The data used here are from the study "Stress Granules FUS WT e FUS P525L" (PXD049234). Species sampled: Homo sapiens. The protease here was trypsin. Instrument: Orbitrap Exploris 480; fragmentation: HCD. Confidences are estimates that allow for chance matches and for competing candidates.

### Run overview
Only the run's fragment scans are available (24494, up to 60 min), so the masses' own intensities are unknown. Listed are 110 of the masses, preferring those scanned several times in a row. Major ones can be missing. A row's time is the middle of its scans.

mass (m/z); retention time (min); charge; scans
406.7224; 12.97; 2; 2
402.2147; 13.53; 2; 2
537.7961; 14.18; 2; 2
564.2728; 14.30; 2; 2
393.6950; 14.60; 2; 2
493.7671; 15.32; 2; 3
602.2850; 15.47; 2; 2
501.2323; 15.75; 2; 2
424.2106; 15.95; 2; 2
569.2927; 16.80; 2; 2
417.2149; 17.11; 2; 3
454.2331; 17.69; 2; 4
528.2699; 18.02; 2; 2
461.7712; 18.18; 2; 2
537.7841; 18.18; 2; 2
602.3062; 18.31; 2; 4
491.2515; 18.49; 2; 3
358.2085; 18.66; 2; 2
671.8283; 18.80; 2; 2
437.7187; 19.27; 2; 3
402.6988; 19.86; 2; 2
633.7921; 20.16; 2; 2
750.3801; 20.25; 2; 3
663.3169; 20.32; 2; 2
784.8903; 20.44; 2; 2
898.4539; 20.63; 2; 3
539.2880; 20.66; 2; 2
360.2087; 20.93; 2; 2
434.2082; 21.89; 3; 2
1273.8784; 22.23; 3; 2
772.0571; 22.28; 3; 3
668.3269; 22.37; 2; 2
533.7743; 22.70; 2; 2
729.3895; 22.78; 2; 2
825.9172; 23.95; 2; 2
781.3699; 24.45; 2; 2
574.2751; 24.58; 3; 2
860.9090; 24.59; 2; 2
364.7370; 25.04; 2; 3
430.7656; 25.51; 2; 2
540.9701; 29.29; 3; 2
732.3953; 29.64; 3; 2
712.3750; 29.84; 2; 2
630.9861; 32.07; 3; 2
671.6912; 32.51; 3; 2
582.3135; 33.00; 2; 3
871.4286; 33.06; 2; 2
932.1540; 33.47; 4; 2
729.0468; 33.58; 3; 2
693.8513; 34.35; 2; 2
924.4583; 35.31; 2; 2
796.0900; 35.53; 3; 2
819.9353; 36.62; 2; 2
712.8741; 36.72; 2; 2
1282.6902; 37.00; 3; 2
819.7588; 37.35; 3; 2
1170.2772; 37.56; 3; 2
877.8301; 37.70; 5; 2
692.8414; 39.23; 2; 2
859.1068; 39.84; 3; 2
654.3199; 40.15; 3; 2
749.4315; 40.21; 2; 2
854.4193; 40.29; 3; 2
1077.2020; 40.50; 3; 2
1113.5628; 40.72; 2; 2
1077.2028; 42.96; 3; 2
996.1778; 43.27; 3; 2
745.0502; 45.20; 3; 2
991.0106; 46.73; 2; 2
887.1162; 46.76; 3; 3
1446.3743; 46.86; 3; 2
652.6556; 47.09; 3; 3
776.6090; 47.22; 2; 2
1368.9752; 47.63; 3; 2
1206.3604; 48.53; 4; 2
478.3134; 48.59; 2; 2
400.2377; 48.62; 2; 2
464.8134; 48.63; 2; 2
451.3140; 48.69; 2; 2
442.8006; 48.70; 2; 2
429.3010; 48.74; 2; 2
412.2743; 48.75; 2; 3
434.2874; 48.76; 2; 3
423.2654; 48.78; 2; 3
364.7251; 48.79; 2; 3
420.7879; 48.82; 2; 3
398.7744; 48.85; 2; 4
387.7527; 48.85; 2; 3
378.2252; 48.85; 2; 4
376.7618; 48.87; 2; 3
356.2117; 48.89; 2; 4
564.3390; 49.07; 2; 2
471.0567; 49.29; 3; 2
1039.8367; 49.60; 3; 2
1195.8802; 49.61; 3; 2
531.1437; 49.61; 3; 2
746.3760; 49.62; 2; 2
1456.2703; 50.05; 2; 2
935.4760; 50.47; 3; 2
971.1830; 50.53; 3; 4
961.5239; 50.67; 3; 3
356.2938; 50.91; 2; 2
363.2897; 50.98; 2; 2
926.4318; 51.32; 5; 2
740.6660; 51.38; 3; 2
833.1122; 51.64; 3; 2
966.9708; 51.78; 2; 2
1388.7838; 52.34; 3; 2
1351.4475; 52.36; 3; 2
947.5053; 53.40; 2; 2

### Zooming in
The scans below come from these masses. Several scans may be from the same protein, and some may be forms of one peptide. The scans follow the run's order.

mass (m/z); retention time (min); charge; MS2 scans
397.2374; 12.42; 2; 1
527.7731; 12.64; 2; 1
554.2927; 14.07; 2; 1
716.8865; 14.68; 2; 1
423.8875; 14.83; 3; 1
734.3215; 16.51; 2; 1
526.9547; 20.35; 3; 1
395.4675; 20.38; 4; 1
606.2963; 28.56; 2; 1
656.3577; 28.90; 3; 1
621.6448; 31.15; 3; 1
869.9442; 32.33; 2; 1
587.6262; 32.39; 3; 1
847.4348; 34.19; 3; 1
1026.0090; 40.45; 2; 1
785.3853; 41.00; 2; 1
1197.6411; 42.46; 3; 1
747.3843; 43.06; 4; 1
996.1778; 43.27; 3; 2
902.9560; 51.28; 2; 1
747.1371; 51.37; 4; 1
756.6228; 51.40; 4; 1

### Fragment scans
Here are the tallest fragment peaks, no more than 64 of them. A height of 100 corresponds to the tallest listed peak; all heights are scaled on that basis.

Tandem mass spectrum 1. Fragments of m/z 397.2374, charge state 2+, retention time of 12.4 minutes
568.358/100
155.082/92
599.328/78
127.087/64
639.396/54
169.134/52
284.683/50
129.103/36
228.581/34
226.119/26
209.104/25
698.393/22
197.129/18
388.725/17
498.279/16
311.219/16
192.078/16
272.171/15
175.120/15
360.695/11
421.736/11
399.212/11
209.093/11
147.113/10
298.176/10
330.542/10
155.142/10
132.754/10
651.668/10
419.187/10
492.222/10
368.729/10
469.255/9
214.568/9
Assignments:
m/z 147.113: y1 +K
m/z 568.358: y5
m/z 284.683: y5^2
m/z 639.396: y6 +A
m/z 368.729: y7^2 +P
m/z 155.082: b2 +GP
m/z 226.119: b3 +A
m/z 129.103: y1-18
m/z 127.087: a2
m/z 388.725: p-17^2
Candidate: GPAPARPK
Confidence: high
Competing matches: none found

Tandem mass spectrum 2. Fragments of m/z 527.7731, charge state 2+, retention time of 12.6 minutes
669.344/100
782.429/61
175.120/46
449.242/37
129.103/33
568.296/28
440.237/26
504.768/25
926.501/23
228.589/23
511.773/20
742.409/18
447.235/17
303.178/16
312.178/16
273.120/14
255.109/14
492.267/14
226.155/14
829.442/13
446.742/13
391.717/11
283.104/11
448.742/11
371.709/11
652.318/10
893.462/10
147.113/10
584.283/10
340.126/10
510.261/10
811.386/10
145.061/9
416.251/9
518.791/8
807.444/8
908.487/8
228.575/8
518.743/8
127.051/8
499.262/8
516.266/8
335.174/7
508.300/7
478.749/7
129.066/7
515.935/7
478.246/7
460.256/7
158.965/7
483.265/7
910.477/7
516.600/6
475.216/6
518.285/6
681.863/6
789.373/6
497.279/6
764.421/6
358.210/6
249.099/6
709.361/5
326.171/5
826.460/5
Assignments:
m/z 175.120: y1 +R
m/z 303.178: y2 +Q
m/z 440.237: y3 +H
m/z 568.296: y4 +Q
m/z 669.344: y5 +T
m/z 335.174: y5^2
m/z 782.429: y6 +L
m/z 391.717: y6^2
m/z 499.262: y8^2 +SQ
m/z 145.061: b2 +GS
m/z 273.120: b3 +Q
m/z 652.318: y5-17
m/z 326.171: y5-18^2
m/z 764.421: y6-18
m/z 893.462: y7-17
m/z 446.742: y7-18^2
m/z 447.235: y7-17^2
m/z 127.051: b2-18
m/z 255.109: b3-18
Candidate: GSQLTQHQR
Confidence: very high
Competing matches: none found

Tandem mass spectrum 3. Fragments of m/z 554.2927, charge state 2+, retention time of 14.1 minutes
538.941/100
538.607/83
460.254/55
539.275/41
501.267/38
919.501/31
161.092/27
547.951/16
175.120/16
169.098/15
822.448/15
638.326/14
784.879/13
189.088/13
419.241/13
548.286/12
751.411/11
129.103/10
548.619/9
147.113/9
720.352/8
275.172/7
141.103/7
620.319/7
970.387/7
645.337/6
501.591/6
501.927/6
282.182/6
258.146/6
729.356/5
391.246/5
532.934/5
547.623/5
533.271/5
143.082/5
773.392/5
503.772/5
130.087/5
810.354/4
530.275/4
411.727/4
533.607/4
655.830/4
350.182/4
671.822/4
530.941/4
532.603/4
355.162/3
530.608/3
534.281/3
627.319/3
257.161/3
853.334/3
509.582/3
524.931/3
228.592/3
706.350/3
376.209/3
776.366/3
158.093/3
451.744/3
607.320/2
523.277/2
Assignments:
m/z 147.113: y1 +K
m/z 275.172: y2 +Q
m/z 501.267: y4 +PE
m/z 638.326: y5 +H
m/z 751.411: y6 +L
m/z 376.209: y6^2
m/z 822.448: y7 +A
m/z 411.727: y7^2
m/z 919.501: y8 +P
m/z 460.254: y8^2
m/z 503.772: y9^2 +S
m/z 189.088: b2 +TS
m/z 607.320: b6
m/z 129.103: y1-18
m/z 130.087: y1-17
m/z 257.161: y2-18
m/z 620.319: y5-18
m/z 451.744: y8-17^2
m/z 161.092: a2
m/z 258.146: a3
m/z 282.182: int. PAL
m/z 355.162: int. PEQ
m/z 419.241: int. PALH
m/z 645.337: int. PALHPE
Candidate: TSPALHPEQK
Confidence: very high
Competing matches: none found

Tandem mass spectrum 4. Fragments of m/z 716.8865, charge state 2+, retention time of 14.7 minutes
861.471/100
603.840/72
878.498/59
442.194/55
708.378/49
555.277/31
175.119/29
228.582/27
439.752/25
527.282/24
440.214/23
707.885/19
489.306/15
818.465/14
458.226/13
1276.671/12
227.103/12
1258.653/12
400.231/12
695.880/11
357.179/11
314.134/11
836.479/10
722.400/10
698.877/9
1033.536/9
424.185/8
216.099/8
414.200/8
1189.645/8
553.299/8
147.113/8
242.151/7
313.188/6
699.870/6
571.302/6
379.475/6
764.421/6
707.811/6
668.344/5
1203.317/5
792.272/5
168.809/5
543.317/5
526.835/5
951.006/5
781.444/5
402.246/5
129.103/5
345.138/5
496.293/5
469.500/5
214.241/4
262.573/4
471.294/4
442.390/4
Assignments:
m/z 175.119: y1 +R
m/z 400.231: y3 +PQ
m/z 781.444: y6 +PQR
m/z 878.498: y7 +P
m/z 439.752: y7^2
m/z 496.293: y8^2 +I
m/z 603.840: y10^2 +SQ
m/z 227.103: b2 +PE
m/z 314.134: b3 +S
m/z 442.194: b4 +Q
m/z 555.277: b5 +I
m/z 1033.536: b9
m/z 1258.653: b11 +PQ
m/z 764.421: y6-17
m/z 861.471: y7-17
m/z 1189.645: y10-17
m/z 424.185: b4-18
m/z 414.200: a4
m/z 527.282: a5
m/z 707.885: p-18^2
m/z 708.378: p-17^2
m/z 216.099: int. SQ
m/z 242.151: int. QI
m/z 345.138: int. ESQ
m/z 458.226: int. ESQI
Candidate: PESQIPPQRPQR
Confidence: very high
Competing matches: none found

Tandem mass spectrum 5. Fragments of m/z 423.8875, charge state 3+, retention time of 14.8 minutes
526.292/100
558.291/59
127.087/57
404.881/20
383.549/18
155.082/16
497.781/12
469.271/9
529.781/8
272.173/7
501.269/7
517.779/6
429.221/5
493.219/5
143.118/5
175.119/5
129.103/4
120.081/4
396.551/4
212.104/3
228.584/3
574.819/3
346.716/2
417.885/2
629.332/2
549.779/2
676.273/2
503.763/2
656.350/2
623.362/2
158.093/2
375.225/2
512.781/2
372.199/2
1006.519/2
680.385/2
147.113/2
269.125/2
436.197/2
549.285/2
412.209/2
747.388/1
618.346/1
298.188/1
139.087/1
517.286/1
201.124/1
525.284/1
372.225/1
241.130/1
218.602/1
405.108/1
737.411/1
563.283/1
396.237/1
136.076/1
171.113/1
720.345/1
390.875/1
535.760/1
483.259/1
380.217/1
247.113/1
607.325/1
Assignments:
m/z 175.119: y1 +R
m/z 436.197: y4 +GGM(+15.99)
m/z 218.602: y4^2
m/z 493.219: y5 +G
m/z 247.113: y5^2
m/z 720.345: y8 +GGL
m/z 501.269: y10^2 +PR(+28.03)
m/z 529.781: y11^2 +G
m/z 558.291: y12^2 +G
m/z 404.881: y13^3 +P
m/z 155.082: b2 +GP
m/z 212.104: b3 +G
m/z 269.125: b4 +G
m/z 158.093: y1-17
m/z 372.199: y4-64
m/z 429.221: y5-64
m/z 656.350: y8-64
m/z 469.271: y10-64^2
m/z 497.781: y11-64^2
m/z 526.292: y12-64^2
m/z 549.779: y12-17^2
m/z 380.217: b9-18^2
m/z 127.087: a2
m/z 241.130: a4
m/z 417.885: p-18^3
m/z 143.118: int. GL-28
m/z 171.113: int. GL
m/z 396.237: int. GGPR(+28.03)
Candidate: GPGGPR(+28.03)GGLGGGM(+15.99)R
Confidence: high
Competing matches: none found

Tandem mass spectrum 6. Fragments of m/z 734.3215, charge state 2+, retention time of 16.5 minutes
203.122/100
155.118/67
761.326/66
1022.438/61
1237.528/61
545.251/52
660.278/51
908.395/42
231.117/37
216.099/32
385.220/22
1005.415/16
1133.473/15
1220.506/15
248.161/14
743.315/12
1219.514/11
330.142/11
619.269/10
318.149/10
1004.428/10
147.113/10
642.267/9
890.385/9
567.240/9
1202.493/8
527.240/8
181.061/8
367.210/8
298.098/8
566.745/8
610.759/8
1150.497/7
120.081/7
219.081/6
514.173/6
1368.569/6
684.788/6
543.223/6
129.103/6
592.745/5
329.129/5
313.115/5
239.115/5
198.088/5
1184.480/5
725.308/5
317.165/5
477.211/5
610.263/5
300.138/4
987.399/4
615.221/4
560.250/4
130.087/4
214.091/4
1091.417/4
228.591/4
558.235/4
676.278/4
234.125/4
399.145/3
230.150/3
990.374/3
Assignments:
m/z 147.113: y1 +K
m/z 248.161: y2 +T
m/z 385.220: y3 +H
m/z 545.251: y4 +C(+57.02)
m/z 660.278: y5 +N(+0.98)
m/z 761.326: y6 +T
m/z 908.395: y7 +F
m/z 1022.438: y8 +N
m/z 1150.497: y9 +Q
m/z 1237.528: y10 +S
m/z 619.269: y10^2
m/z 1368.569: y11 +M
m/z 684.788: y11^2
m/z 231.117: b2 +VM
m/z 318.149: b3 +S
m/z 560.250: b5 +QN
m/z 129.103: y1-18
m/z 130.087: y1-17
m/z 230.150: y2-18
m/z 367.210: y3-18
m/z 527.240: y4-18
m/z 642.267: y5-18
m/z 743.315: y6-18
m/z 890.385: y7-18
m/z 1004.428: y8-18
m/z 1005.415: y8-17
m/z 1133.473: y9-17
m/z 566.745: y9-18^2
m/z 567.240: y9-17^2
m/z 1219.514: y10-18
m/z 610.263: y10-18^2
m/z 610.759: y10-17^2
m/z 676.278: y11-17^2
m/z 300.138: b3-18
m/z 543.223: b5-17
m/z 203.122: a2
m/z 198.088: int. SQ-18
m/z 216.099: int. SQ
m/z 219.081: int. MS
m/z 239.115: int. HT
m/z 298.098: int. C(+57.02)H
m/z 330.142: int. SQN
m/z 399.145: int. C(+57.02)HT
m/z 477.211: int. SQNF
m/z 514.173: int. TN(+0.98)C(+57.02)H
m/z 120.081: F immonium
Candidate: VMSQNFTN(+0.98)C(+57.02)HTK
Confidence: very high
Competing matches: none found

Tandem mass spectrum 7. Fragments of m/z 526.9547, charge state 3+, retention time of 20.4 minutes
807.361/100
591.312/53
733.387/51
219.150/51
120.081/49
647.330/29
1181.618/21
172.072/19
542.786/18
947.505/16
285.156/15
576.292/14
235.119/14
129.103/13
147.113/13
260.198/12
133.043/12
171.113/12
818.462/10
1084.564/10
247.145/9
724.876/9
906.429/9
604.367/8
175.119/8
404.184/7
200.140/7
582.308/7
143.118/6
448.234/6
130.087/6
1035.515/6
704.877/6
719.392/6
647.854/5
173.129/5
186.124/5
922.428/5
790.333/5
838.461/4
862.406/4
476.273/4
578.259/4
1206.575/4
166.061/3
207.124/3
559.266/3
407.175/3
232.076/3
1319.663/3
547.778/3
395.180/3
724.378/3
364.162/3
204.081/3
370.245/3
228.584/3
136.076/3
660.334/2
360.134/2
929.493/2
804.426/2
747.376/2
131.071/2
Assignments:
m/z 147.113: y1 +K
m/z 260.198: y2 +L
m/z 476.273: y4 +SE
m/z 604.367: y5 +K
m/z 719.392: y6 +D
m/z 818.462: y7 +V
m/z 947.505: y8 +E
m/z 1084.564: y9 +H
m/z 542.786: y9^2
m/z 1181.618: y10 +P
m/z 591.312: y10^2
m/z 647.854: y11^2 +L
m/z 704.877: y12^2 +N
m/z 733.387: y13^2 +G
m/z 171.113: b2 +IG
m/z 285.156: b3 +N
m/z 1319.663: b12
m/z 660.334: b12^2
m/z 129.103: y1-18
m/z 130.087: y1-17
m/z 929.493: y8-18
m/z 582.308: y10-18^2
m/z 724.378: y13-18^2
m/z 724.876: y13-17^2
m/z 143.118: a2
m/z 172.072: int. GN
m/z 207.124: int. PH-28
m/z 235.119: int. PH
m/z 364.162: int. PHE
m/z 578.259: int. PHEVD
Candidate: IGNLPHEVDKSELK
Confidence: very high
Competing matches: none found

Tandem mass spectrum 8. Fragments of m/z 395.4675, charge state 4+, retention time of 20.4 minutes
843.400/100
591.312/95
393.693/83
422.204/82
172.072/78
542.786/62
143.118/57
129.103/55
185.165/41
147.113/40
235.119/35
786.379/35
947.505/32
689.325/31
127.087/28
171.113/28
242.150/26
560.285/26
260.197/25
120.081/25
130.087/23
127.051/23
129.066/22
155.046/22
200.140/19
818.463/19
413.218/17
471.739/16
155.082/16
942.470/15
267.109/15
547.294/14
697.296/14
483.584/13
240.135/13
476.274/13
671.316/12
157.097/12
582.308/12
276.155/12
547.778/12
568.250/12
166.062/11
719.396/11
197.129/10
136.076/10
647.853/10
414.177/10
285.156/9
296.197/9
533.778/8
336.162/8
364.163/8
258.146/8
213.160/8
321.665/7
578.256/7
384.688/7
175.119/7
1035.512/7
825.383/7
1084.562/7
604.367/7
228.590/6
Same neutral mass as scan 7, in a different charge state and at about the same time. The peaks in common include that scan's y5, y6, y7, y8, y9, y9^2, y10^2 and y11^2.
Assignments:
m/z 147.113: y1 +K
m/z 260.197: y2 +L
m/z 476.274: y4 +SE
m/z 604.367: y5 +K
m/z 719.396: y6 +D
m/z 818.463: y7 +V
m/z 947.505: y8 +E
m/z 1084.562: y9 +H
m/z 542.786: y9^2
m/z 591.312: y10^2 +P
m/z 647.853: y11^2 +L
m/z 171.113: b2 +IG
m/z 285.156: b3 +N
m/z 129.103: y1-18
m/z 130.087: y1-17
m/z 533.778: y9-18^2
m/z 582.308: y10-18^2
m/z 143.118: a2
m/z 364.163: int. PHE
m/z 578.256: int. PHEVD
Candidate: IGNLPHEVDKSELK
Confidence: very high
Competing matches: none found

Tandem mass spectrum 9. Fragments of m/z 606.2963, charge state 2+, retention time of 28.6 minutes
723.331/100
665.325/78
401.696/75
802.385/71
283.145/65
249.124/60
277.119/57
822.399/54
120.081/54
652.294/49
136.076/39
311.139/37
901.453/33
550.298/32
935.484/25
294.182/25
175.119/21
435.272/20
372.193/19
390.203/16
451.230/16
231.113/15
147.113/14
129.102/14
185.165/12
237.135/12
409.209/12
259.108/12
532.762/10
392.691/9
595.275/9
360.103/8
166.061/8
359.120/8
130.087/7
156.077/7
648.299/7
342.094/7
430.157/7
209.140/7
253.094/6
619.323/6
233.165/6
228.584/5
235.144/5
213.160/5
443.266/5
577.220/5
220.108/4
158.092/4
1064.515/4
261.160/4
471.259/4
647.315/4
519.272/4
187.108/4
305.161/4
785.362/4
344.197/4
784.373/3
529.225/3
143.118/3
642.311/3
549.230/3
Assignments:
m/z 175.119: y1 +R
m/z 435.272: y3 +IF
m/z 550.298: y4 +D
m/z 665.325: y5 +N(+0.98)
m/z 802.385: y6 +H
m/z 401.696: y6^2
m/z 901.453: y7 +V
m/z 451.230: y7^2
m/z 1064.515: y8 +Y
m/z 532.762: y8^2
m/z 311.139: b2 +FY
m/z 158.092: y1-17
m/z 305.161: y2-17
m/z 647.315: y5-18
m/z 648.299: y5-17
m/z 784.373: y6-18
m/z 785.362: y6-17
m/z 392.691: y6-18^2
m/z 283.145: a2
m/z 209.140: int. VH-28
m/z 233.165: int. IF-28
m/z 237.135: int. VH
m/z 253.094: int. HN(+0.98)
m/z 261.160: int. IF
m/z 120.081: F immonium
m/z 136.076: Y immonium
Candidate: FYVHN(+0.98)DIFR
Confidence: very high
Competing matches: none found

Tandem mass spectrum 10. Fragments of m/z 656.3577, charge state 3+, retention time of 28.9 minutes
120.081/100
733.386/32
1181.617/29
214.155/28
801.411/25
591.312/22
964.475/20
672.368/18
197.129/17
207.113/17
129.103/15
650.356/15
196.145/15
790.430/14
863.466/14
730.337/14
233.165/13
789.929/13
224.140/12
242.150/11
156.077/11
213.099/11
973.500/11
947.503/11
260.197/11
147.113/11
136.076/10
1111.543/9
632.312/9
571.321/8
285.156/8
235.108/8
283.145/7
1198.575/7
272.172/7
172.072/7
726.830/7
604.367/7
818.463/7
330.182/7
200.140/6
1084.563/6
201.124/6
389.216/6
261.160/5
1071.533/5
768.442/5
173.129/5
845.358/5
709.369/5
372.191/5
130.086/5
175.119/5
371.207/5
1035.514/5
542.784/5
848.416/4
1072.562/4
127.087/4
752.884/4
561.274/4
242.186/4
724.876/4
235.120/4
Against scan 7, this peptide measures about 388.21 Da heavier. The peaks in common include that scan's y5, y7, y8, y9, y9^2, y10, y10^2 and y13^2.
Assignments:
m/z 147.113: y1 +K
m/z 260.197: y2 +L
m/z 604.367: y5 +KSE
m/z 818.463: y7 +VD
m/z 947.503: y8 +E
m/z 1084.563: y9 +H
m/z 542.784: y9^2
m/z 1181.617: y10 +P
m/z 591.312: y10^2
m/z 733.386: y13^2 +GNL
m/z 863.466: y15^2 +FI
m/z 242.150: b2 +QL
m/z 389.216: b3 +F
m/z 129.103: y1-18
m/z 130.086: y1-17
m/z 242.186: y2-18
m/z 724.876: y13-17^2
m/z 224.140: b2-18
m/z 371.207: b3-18
m/z 372.191: b3-17
m/z 768.442: b7-18
m/z 214.155: a2
m/z 650.356: p-18^3
m/z 172.072: int. GN
m/z 233.165: int. LF-28
m/z 235.120: int. PH
m/z 261.160: int. LF
m/z 285.156: int. IGN
m/z 120.081: F immonium
Candidate: QLFIGNLPHEVDKSELK
Confidence: very high
Competing matches: none found

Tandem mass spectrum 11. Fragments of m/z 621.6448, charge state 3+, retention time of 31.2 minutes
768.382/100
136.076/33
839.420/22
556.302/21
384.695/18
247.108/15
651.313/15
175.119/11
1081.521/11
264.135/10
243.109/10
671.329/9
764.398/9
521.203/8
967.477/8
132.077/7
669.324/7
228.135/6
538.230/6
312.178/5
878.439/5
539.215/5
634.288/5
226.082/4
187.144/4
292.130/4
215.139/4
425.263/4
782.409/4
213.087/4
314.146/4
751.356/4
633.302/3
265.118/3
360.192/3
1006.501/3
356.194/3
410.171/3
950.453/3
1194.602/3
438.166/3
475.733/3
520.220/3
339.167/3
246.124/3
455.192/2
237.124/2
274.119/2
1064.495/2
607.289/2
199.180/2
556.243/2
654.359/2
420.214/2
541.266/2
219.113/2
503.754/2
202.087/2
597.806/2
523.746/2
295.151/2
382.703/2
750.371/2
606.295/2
Assignments:
m/z 175.119: y1 +R
m/z 312.178: y2 +H
m/z 425.263: y3 +L
m/z 556.302: y4 +M
m/z 671.329: y5 +D
m/z 768.382: y6 +P
m/z 384.695: y6^2
m/z 839.420: y7 +A
m/z 420.214: y7^2
m/z 967.477: y8 +Q
m/z 1081.521: y9 +N
m/z 541.266: y9^2
m/z 1194.602: y10 +L
m/z 597.806: y10^2
m/z 292.130: b2 +QY
m/z 455.192: b3 +Y
m/z 556.243: b4 +T
m/z 669.324: b5 +L
m/z 782.409: b6 +L
m/z 295.151: y2-17
m/z 750.371: y6-18
m/z 751.356: y6-17
m/z 950.453: y8-17
m/z 475.733: y8-17^2
m/z 1064.495: y9-17
m/z 274.119: b2-18
m/z 438.166: b3-17
m/z 538.230: b4-18
m/z 539.215: b4-17
m/z 651.313: b5-18
m/z 764.398: b6-18
m/z 878.439: b7-18
m/z 1006.501: b8-18
m/z 264.135: a2
m/z 187.144: int. TL-28
m/z 213.087: int. PD
m/z 215.139: int. TL
m/z 228.135: int. LN
m/z 237.124: int. YT-28
m/z 243.109: int. NQ
m/z 247.108: int. YT-18
m/z 265.118: int. YT
m/z 314.146: int. NQA
m/z 356.194: int. LNQ
m/z 136.076: Y immonium
Candidate: QYYTLLNQAPDMLHR
Confidence: very high
Competing matches: none found

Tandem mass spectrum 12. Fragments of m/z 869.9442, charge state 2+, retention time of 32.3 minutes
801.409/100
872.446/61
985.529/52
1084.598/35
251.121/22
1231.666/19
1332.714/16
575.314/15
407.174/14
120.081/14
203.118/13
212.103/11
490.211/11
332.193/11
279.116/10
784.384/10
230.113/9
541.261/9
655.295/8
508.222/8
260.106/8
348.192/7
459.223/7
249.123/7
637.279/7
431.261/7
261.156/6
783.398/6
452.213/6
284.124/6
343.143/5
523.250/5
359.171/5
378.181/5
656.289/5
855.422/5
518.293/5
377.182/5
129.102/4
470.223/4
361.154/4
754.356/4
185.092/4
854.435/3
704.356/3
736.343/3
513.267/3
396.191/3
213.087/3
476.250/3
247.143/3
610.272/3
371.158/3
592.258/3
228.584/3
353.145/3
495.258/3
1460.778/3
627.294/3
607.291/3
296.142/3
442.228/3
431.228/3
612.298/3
Assignments:
m/z 261.156: y2 +NK
m/z 332.193: y3 +A
m/z 431.261: y4 +V
m/z 518.293: y5 +S
m/z 575.314: y6 +G
m/z 704.356: y7 +E
m/z 801.409: y8 +P
m/z 872.446: y9 +A
m/z 985.529: y10 +L
m/z 1084.598: y11 +V
m/z 1231.666: y12 +F
m/z 1332.714: y13 +T
m/z 1460.778: y14 +Q
m/z 279.116: b2 +FM
m/z 407.174: b3 +Q
m/z 508.222: b4 +T
m/z 655.295: b5 +F
m/z 754.356: b6 +V
m/z 129.102: y1-18
m/z 783.398: y8-18
m/z 784.384: y8-17
m/z 854.435: y9-18
m/z 855.422: y9-17
m/z 490.211: b4-18
m/z 637.279: b5-18
m/z 736.343: b6-18
m/z 251.121: a2
m/z 627.294: a5
m/z 212.103: int. QT-18
m/z 230.113: int. QT
m/z 247.143: int. FV
m/z 249.123: int. TF
m/z 260.106: int. MQ
m/z 284.124: int. PEG
m/z 343.143: int. MQT-18
m/z 348.192: int. TFV
m/z 359.171: int. QTF-18
m/z 361.154: int. MQT
m/z 371.158: int. PEGS
m/z 377.182: int. QTF
m/z 470.223: int. PEGSV
m/z 476.250: int. QTFV
m/z 541.261: int. PEGSVA
m/z 120.081: F immonium
Candidate: FMQTFVLAPEGSVANK
Confidence: very high
Competing matches: none found

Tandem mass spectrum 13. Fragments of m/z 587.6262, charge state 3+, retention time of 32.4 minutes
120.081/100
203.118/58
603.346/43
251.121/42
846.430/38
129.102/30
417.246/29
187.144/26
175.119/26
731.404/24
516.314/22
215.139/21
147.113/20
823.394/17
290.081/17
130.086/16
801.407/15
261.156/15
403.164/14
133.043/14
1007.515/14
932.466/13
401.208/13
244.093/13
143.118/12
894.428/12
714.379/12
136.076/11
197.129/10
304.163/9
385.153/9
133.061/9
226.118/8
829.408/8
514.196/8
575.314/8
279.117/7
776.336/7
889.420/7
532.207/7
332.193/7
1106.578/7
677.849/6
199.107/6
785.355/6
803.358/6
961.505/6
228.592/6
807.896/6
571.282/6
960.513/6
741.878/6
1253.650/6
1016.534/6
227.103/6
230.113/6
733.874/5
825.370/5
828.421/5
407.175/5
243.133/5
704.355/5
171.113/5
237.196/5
Assignments: -
Candidate: no peptide assigned

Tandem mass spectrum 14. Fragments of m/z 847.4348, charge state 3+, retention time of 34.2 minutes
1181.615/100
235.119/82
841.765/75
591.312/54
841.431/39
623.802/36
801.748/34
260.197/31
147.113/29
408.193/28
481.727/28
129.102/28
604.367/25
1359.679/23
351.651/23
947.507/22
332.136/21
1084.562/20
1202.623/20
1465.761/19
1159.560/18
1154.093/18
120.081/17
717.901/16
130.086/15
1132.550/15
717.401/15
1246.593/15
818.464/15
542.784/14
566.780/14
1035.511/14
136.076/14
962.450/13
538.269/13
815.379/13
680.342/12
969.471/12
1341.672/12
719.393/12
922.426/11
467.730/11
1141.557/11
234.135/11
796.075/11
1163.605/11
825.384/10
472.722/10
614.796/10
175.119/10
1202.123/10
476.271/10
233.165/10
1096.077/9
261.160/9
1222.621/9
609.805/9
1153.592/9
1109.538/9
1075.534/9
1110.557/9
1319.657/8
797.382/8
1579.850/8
Against scan 10, this peptide measures about 573.23 Da heavier. Shared peaks include that scan's y2, y5, y7, y8, y9, y9^2, y10 and y10^2. Shifted by that mass: scan 10's b2 to 815.379 (b7 here), b3 to 962.450 (b8 here).
Assignments:
m/z 147.113: y1 +K
m/z 260.197: y2 +L
m/z 476.271: y4 +SE
m/z 604.367: y5 +K
m/z 719.393: y6 +D
m/z 818.464: y7 +V
m/z 947.507: y8 +E
m/z 1084.562: y9 +H
m/z 542.784: y9^2
m/z 1181.615: y10 +P
m/z 591.312: y10^2
m/z 1465.761: y13 +GNL
m/z 1096.077: y19^2
m/z 1153.592: y20^2 +D
m/z 1202.123: y21^2 +P
m/z 801.748: y21^3
m/z 235.119: b2 +HP
m/z 351.651: b6^2
m/z 815.379: b7 +L
m/z 408.193: b7^2
m/z 962.450: b8 +F
m/z 481.727: b8^2
m/z 1075.534: b9 +I
m/z 538.269: b9^2
m/z 1132.550: b10 +G
m/z 566.780: b10^2
m/z 1246.593: b11 +N
m/z 623.802: b11^2
m/z 1359.679: b12 +L
m/z 680.342: b12^2
m/z 129.102: y1-18
m/z 130.086: y1-17
m/z 1163.605: y10-18
m/z 332.136: b3-18
m/z 472.722: b8-18^2
m/z 614.796: b11-18^2
m/z 1341.672: b12-18
m/z 841.431: p-18^3
m/z 841.765: p-17^3
m/z 233.165: int. LF-28
m/z 261.160: int. LF
m/z 120.081: F immonium
m/z 1154.093: y20^2 isotope
m/z 1202.623: y21^2 isotope
Candidate: HPDSHQLFIGNLPHEVDKSELK
Confidence: very high
Competing matches: none found

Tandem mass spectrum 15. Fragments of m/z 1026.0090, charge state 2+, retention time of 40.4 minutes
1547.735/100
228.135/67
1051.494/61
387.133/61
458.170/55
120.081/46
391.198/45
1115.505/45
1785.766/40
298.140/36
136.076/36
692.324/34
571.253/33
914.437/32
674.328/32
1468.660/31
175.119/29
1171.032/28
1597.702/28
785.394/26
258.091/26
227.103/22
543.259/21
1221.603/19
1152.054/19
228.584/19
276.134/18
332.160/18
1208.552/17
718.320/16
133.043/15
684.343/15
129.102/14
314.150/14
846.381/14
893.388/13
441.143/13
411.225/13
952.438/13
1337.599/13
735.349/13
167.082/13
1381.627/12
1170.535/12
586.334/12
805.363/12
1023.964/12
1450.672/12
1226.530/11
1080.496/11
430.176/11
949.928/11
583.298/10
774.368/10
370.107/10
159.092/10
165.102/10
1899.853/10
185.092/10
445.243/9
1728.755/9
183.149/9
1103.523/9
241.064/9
Assignments:
m/z 175.119: y1 +R
m/z 674.328: y5
m/z 805.363: y6 +M
m/z 952.438: y7 +F
m/z 1080.496: y8 +Q
m/z 1208.552: y9 +Q
m/z 1337.599: y10 +E
m/z 1450.672: y11 +L
m/z 1547.735: y12 +P
m/z 774.368: y12^2
m/z 228.135: b2 +LN
m/z 391.198: b3 +Y
m/z 120.081: F immonium
m/z 133.043: C(cam) immonium
m/z 136.076: Y immonium
Candidate: LNYLPLEQQFMPC(+57.02)LER
Confidence: very high
Competing matches: none found

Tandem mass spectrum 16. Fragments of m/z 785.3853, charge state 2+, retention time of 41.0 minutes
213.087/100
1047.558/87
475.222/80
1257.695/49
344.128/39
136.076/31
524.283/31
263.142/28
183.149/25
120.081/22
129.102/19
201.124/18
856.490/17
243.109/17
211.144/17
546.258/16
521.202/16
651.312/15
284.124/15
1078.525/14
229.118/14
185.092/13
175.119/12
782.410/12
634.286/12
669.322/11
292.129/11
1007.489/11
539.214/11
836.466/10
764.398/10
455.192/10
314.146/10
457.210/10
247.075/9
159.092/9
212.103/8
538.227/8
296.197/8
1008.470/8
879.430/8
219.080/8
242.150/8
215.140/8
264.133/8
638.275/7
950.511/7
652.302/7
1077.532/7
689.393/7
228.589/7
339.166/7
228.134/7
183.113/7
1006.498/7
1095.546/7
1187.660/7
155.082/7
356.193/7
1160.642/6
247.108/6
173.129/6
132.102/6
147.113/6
Against scan 11, the neutral mass is about 293.16 Da lighter. The peaks in common include scan 11's b2, b3, b5 and b6. Shifted by that mass: that scan's y3 to 132.102 (y1 here), y4 to 263.142 (y2 here), y6 to 475.222 (y4 here), y7 to 546.258 (y5 here).
Assignments:
m/z 132.102: y1 +L
m/z 263.142: y2 +M
m/z 475.222: y4 +PD
m/z 546.258: y5 +A
m/z 292.129: b2 +QY
m/z 455.192: b3 +Y
m/z 669.322: b5 +TL
m/z 782.410: b6 +L
m/z 1095.546: b9 +NQA
m/z 457.210: y4-18
m/z 538.227: b4-18
m/z 539.214: b4-17
m/z 651.312: b5-18
m/z 652.302: b5-17
m/z 764.398: b6-18
m/z 879.430: b7-17
m/z 1006.498: b8-18
m/z 1007.489: b8-17
m/z 1077.532: b9-18
m/z 1078.525: b9-17
m/z 264.133: a2
m/z 284.124: int. APD
m/z 314.146: int. NQA
m/z 344.128: int. PDM
m/z 356.193: int. LNQ
m/z 136.076: Y immonium
Candidate: QYYTLLNQAPDML
Confidence: very high
Competing matches: none found

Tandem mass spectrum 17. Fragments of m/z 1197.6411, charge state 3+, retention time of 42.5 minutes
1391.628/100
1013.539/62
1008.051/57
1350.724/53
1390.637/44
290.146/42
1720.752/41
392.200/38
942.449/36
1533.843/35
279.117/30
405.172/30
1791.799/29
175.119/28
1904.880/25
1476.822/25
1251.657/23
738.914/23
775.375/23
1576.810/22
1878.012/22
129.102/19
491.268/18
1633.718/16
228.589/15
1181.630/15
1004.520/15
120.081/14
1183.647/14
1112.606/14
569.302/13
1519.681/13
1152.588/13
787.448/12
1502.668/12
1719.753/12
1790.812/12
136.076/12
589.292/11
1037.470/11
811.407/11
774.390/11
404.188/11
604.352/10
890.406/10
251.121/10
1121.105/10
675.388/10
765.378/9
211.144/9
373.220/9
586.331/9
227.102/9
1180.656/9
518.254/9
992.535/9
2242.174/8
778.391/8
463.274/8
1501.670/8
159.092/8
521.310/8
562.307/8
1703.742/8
Assignments:
m/z 175.119: y1 +R
m/z 373.220: y3 +PT
m/z 787.448: y7
m/z 1013.539: y9 +PE
m/z 1112.606: y10 +V
m/z 1183.647: y11 +A
m/z 1476.822: y14 +PPV
m/z 738.914: y14^2
m/z 1533.843: y15 +G
m/z 1008.051: y20^2
m/z 1121.105: y22^2 +PE
m/z 811.407: b8
m/z 942.449: b9 +M
m/z 1152.588: b11 +PI
m/z 1251.657: b12 +V
m/z 1350.724: b13 +V
m/z 1576.810: b15 +PE
m/z 120.081: F immonium
Candidate: HASVPATFMPIVVPEPPTSVGPPVAVPEPIGFPTR
Confidence: high
Competing matches: none found

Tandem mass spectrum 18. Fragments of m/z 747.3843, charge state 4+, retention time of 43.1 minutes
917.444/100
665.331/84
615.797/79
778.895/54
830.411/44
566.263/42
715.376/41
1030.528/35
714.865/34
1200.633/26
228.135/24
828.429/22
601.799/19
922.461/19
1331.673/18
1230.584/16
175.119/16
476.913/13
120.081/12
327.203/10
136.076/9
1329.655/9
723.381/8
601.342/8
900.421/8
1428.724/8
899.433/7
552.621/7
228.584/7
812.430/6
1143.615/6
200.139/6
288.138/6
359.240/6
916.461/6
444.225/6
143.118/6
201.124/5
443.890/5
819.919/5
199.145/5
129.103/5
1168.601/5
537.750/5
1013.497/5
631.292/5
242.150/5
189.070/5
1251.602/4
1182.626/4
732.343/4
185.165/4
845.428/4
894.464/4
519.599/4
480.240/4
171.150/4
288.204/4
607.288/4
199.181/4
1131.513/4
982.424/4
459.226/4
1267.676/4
Assignments:
m/z 175.119: y1 +R
m/z 288.204: y2 +L
m/z 359.240: y3 +A
m/z 601.342: y5 +NQ
m/z 830.411: y7 +N(+0.98)N
m/z 917.444: y8 +S
m/z 459.226: y8^2
m/z 1030.528: y9 +L
m/z 1143.615: y10 +L
m/z 1200.633: y11 +G
m/z 1331.673: y12 +M
m/z 631.292: b6
m/z 732.343: b7 +T
m/z 845.428: b8 +L
m/z 480.240: b9^2 +N
m/z 537.750: b10^2 +D
m/z 1131.513: b11 +G
m/z 566.263: b11^2
m/z 1230.584: b12 +V
m/z 615.797: b12^2
m/z 1329.655: b13 +V
m/z 665.331: b13^2
m/z 443.890: b13^3
m/z 1428.724: b14 +V
m/z 714.865: b14^2
m/z 476.913: b14^3
m/z 778.895: b15^2 +Q
m/z 519.599: b15^3
m/z 828.429: b16^2 +V
m/z 552.621: b16^3
m/z 922.461: b18^2 +MG
m/z 899.433: y8-18
m/z 900.421: y8-17
m/z 1013.497: y9-17
m/z 1182.626: y11-18
m/z 607.288: b12-17^2
m/z 819.919: b16-17^2
m/z 171.150: int. VV-28
m/z 189.070: int. MG
m/z 199.145: int. VV
m/z 200.139: int. LN-28
m/z 201.124: int. LS
m/z 228.135: int. LN
m/z 288.138: int. VMG
m/z 327.203: int. VVQ
m/z 444.225: b13^3 isotope
Candidate: HVDAHATLNDGVVVQVMGLLSN(+0.98)NNQALR
Confidence: high
Competing matches: HVDAHATLNDGVVVQVMGLLSNN(+0.98)NQALR (very low)

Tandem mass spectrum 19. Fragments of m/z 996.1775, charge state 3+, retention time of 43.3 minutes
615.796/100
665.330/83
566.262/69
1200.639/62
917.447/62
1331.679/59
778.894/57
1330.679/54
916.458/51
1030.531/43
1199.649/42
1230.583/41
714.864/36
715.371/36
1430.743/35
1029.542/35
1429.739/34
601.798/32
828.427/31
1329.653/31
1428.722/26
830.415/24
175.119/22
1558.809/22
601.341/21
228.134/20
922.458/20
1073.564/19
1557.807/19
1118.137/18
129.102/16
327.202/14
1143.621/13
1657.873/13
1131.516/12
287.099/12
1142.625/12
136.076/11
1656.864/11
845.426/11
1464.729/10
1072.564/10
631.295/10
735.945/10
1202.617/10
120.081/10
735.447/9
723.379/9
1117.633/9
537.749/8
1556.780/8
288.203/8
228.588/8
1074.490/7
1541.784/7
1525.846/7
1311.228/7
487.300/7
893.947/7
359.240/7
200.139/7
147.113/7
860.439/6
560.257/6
The same neutral mass as scan 18, at another charge and at about the same time. Recurring here: that scan's y3, y5, y7, y8, y9, y10, y11 and y12.
Assignments:
m/z 175.119: y1 +R
m/z 288.203: y2 +L
m/z 359.240: y3 +A
m/z 487.300: y4 +Q
m/z 601.341: y5 +N
m/z 830.415: y7 +N(+0.98)N
m/z 917.447: y8 +S
m/z 1030.531: y9 +L
m/z 1143.621: y10 +L
m/z 1200.639: y11 +G
m/z 1331.679: y12 +M
m/z 1430.743: y13 +V
m/z 1558.809: y14 +Q
m/z 1657.873: y15 +V
m/z 560.257: b5
m/z 631.295: b6 +A
m/z 845.426: b8 +TL
m/z 1074.490: b10 +ND
m/z 537.749: b10^2
m/z 1131.516: b11 +G
m/z 566.262: b11^2
m/z 1230.583: b12 +V
m/z 615.796: b12^2
m/z 1329.653: b13 +V
m/z 665.330: b13^2
m/z 1428.722: b14 +V
m/z 714.864: b14^2
m/z 1556.780: b15 +Q
m/z 778.894: b15^2
m/z 828.427: b16^2 +V
m/z 893.947: b17^2 +M
m/z 922.458: b18^2 +G
m/z 1541.784: y14-17
m/z 200.139: int. LN-28
m/z 228.134: int. LN
m/z 287.099: int. NDG
m/z 327.202: int. VVQ
m/z 715.371: b14^2 isotope
Candidate: HVDAHATLNDGVVVQVMGLLSN(+0.98)NNQALR
Confidence: high
Competing matches: HVDAHATLNDGVVVQVMGLLSNN(+0.98)NQALR (very low)

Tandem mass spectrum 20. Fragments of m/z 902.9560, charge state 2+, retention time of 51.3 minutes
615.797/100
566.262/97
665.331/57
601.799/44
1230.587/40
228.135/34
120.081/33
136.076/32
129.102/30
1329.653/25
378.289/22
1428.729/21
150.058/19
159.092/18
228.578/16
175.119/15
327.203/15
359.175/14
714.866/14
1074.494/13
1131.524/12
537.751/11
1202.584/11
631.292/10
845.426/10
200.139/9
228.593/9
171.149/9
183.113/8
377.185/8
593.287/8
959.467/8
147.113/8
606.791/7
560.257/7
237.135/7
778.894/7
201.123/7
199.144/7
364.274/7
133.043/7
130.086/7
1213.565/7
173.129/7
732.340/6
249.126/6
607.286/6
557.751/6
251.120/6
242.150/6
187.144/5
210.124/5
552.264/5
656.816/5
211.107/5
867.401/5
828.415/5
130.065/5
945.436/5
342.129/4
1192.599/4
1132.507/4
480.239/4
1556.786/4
Against scan 18, this peptide measures about 1181.61 Da lighter. The peaks in common include that scan's b11^2, b12, b12^2, b13, b13^2, b14, b14^2 and b15^2. Moved by the same mass: scan 18's y12 to 150.058 (y1 here).
Assignments:
m/z 150.058: y1 +M
m/z 249.126: y2 +V
m/z 377.185: y3 +Q
m/z 237.135: b2 +HV
m/z 560.257: b5 +DAH
m/z 631.292: b6 +A
m/z 732.340: b7 +T
m/z 845.426: b8 +L
m/z 959.467: b9 +N
m/z 480.239: b9^2
m/z 1074.494: b10 +D
m/z 537.751: b10^2
m/z 1131.524: b11 +G
m/z 566.262: b11^2
m/z 1230.587: b12 +V
m/z 615.797: b12^2
m/z 1329.653: b13 +V
m/z 665.331: b13^2
m/z 1428.729: b14 +V
m/z 714.866: b14^2
m/z 1556.786: b15 +Q
m/z 778.894: b15^2
m/z 359.175: y3-18
m/z 557.751: b11-17^2
m/z 1213.565: b12-17
m/z 606.791: b12-18^2
m/z 607.286: b12-17^2
m/z 656.816: b13-17^2
m/z 1202.584: a12
m/z 171.149: int. VV-28
m/z 199.144: int. VV
m/z 200.139: int. LN-28
m/z 228.135: int. LN
m/z 327.203: int. VVQ
Candidate: HVDAHATLNDGVVVQVM
Confidence: very high
Competing matches: none found

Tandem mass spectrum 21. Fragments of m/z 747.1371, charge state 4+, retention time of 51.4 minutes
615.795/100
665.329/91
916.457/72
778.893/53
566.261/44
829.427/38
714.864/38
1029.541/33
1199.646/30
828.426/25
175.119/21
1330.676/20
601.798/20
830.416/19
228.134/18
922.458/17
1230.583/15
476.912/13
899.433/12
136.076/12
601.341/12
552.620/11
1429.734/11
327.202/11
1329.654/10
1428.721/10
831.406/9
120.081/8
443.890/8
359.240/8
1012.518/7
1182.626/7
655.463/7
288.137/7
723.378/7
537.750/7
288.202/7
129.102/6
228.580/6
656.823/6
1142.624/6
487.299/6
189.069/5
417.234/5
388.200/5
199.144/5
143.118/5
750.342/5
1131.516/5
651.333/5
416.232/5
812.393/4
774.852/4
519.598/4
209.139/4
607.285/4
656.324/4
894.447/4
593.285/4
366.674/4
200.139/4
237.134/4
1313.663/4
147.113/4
Relative to scan 18, the neutral mass is about 0.99 Da lighter. Recurring here: that scan's b15^3, b16^2, b16^3, b18^2, y1, y2, y3 and y5. Shifted by that mass: that scan's y7 to 829.427, y8 to 916.457, y9 to 1029.541, y10 to 1142.624, y11 to 1199.646.
Assignments:
m/z 175.119: y1 +R
m/z 288.202: y2 +L
m/z 359.240: y3 +A
m/z 487.299: y4 +Q
m/z 601.341: y5 +N
m/z 829.427: y7 +NN
m/z 916.457: y8 +S
m/z 1029.541: y9 +L
m/z 1142.624: y10 +L
m/z 1199.646: y11 +G
m/z 1330.676: y12 +M
m/z 237.134: b2 +HV
m/z 366.674: b7^2
m/z 537.750: b10^2 +LND
m/z 1131.516: b11 +G
m/z 566.261: b11^2
m/z 1230.583: b12 +V
m/z 615.795: b12^2
m/z 1329.654: b13 +V
m/z 665.329: b13^2
m/z 443.890: b13^3
m/z 1428.721: b14 +V
m/z 714.864: b14^2
m/z 476.912: b14^3
m/z 778.893: b15^2 +Q
m/z 519.598: b15^3
m/z 828.426: b16^2 +V
m/z 552.620: b16^3
m/z 922.458: b18^2 +MG
m/z 812.393: y7-17
m/z 899.433: y8-17
m/z 1012.518: y9-17
m/z 1182.626: y11-17
m/z 1313.663: y12-17
m/z 607.285: b12-17^2
m/z 656.324: b13-18^2
m/z 656.823: b13-17^2
m/z 209.139: a2
m/z 189.069: int. MG
m/z 199.144: int. VV
m/z 200.139: int. LN-28
m/z 228.134: int. LN
m/z 288.137: int. VMG
m/z 327.202: int. VVQ
m/z 1429.734: b14 isotope
Candidate: HVDAHATLNDGVVVQVMGLLSNNNQALR
Confidence: very high
Competing matches: none found

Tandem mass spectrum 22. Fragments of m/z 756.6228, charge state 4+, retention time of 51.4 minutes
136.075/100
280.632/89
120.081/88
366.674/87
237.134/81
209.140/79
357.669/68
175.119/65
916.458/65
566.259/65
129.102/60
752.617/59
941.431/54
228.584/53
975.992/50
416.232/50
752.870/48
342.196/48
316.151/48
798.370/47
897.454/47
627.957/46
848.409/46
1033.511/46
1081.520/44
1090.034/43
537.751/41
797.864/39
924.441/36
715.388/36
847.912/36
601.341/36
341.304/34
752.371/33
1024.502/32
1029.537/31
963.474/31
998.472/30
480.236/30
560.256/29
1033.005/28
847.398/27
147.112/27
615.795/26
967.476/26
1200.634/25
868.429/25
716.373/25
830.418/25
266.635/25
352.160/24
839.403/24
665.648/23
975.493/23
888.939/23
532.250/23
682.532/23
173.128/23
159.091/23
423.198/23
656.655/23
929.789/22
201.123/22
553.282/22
Assignments: -
Candidate: unknown

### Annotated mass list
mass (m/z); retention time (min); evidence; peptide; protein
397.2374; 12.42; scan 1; GPAPARPK; ARHGEF17
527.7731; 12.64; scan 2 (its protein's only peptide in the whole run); GSQLTQHQR; ZNF420 (or a close relative) (rests on one peptide)
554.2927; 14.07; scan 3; TSPALHPEQK; ASCC2
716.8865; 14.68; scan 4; PESQIPPQRPQR; G3BP1
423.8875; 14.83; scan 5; GPGGPR(+28.03)GGLGGGM(+15.99)R; G3BP1
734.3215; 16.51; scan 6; VMSQNFTN(+0.98)C(+57.02)HTK; G3BP1
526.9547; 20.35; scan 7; IGNLPHEVDKSELK; G3BP1
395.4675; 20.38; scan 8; IGNLPHEVDKSELK; G3BP1
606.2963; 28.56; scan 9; FYVHN(+0.98)DIFR; G3BP1
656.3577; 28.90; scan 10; QLFIGNLPHEVDKSELK; G3BP1
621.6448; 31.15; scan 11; QYYTLLNQAPDMLHR; G3BP1
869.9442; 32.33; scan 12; FMQTFVLAPEGSVANK; G3BP1
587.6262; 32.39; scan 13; no label; -
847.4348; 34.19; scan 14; HPDSHQLFIGNLPHEVDKSELK; G3BP1
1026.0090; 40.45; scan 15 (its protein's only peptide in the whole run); LNYLPLEQQFMPC(+57.02)LER; FASTK (rests on one peptide)
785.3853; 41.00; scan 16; QYYTLLNQAPDML; G3BP1
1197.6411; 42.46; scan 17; HASVPATFMPIVVPEPPTSVGPPVAVPEPIGFPTR; ARHGEF17
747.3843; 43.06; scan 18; HVDAHATLNDGVVVQVMGLLSN(+0.98)NNQALR (site uncertain); G3BP1
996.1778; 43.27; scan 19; HVDAHATLNDGVVVQVMGLLSN(+0.98)NNQALR (site uncertain); G3BP1
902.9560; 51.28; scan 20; HVDAHATLNDGVVVQVM; G3BP1
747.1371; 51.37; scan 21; HVDAHATLNDGVVVQVMGLLSNNNQALR; G3BP1
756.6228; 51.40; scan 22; no label; -

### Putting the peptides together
- Scans 1 and 17: 2 peptides of Rho guanine nucleotide exchange factor 17 (ARHGEF17, Q96PE2). These scans cover residues 959-993 and 2016-2023 of its 2063 residues.
- Scans 4, 5, 6, 7, 8, 9, 10, 11, 12, 14, 16, 18, 19, 20 and 21: 12 peptides of Ras GTPase-activating protein-binding protein 1 (G3BP1, Q13283). These scans cover residues 18-32, 65-76, 79-106, 108-132, 288-299, 336-357 and 430-443 of its 466 residues.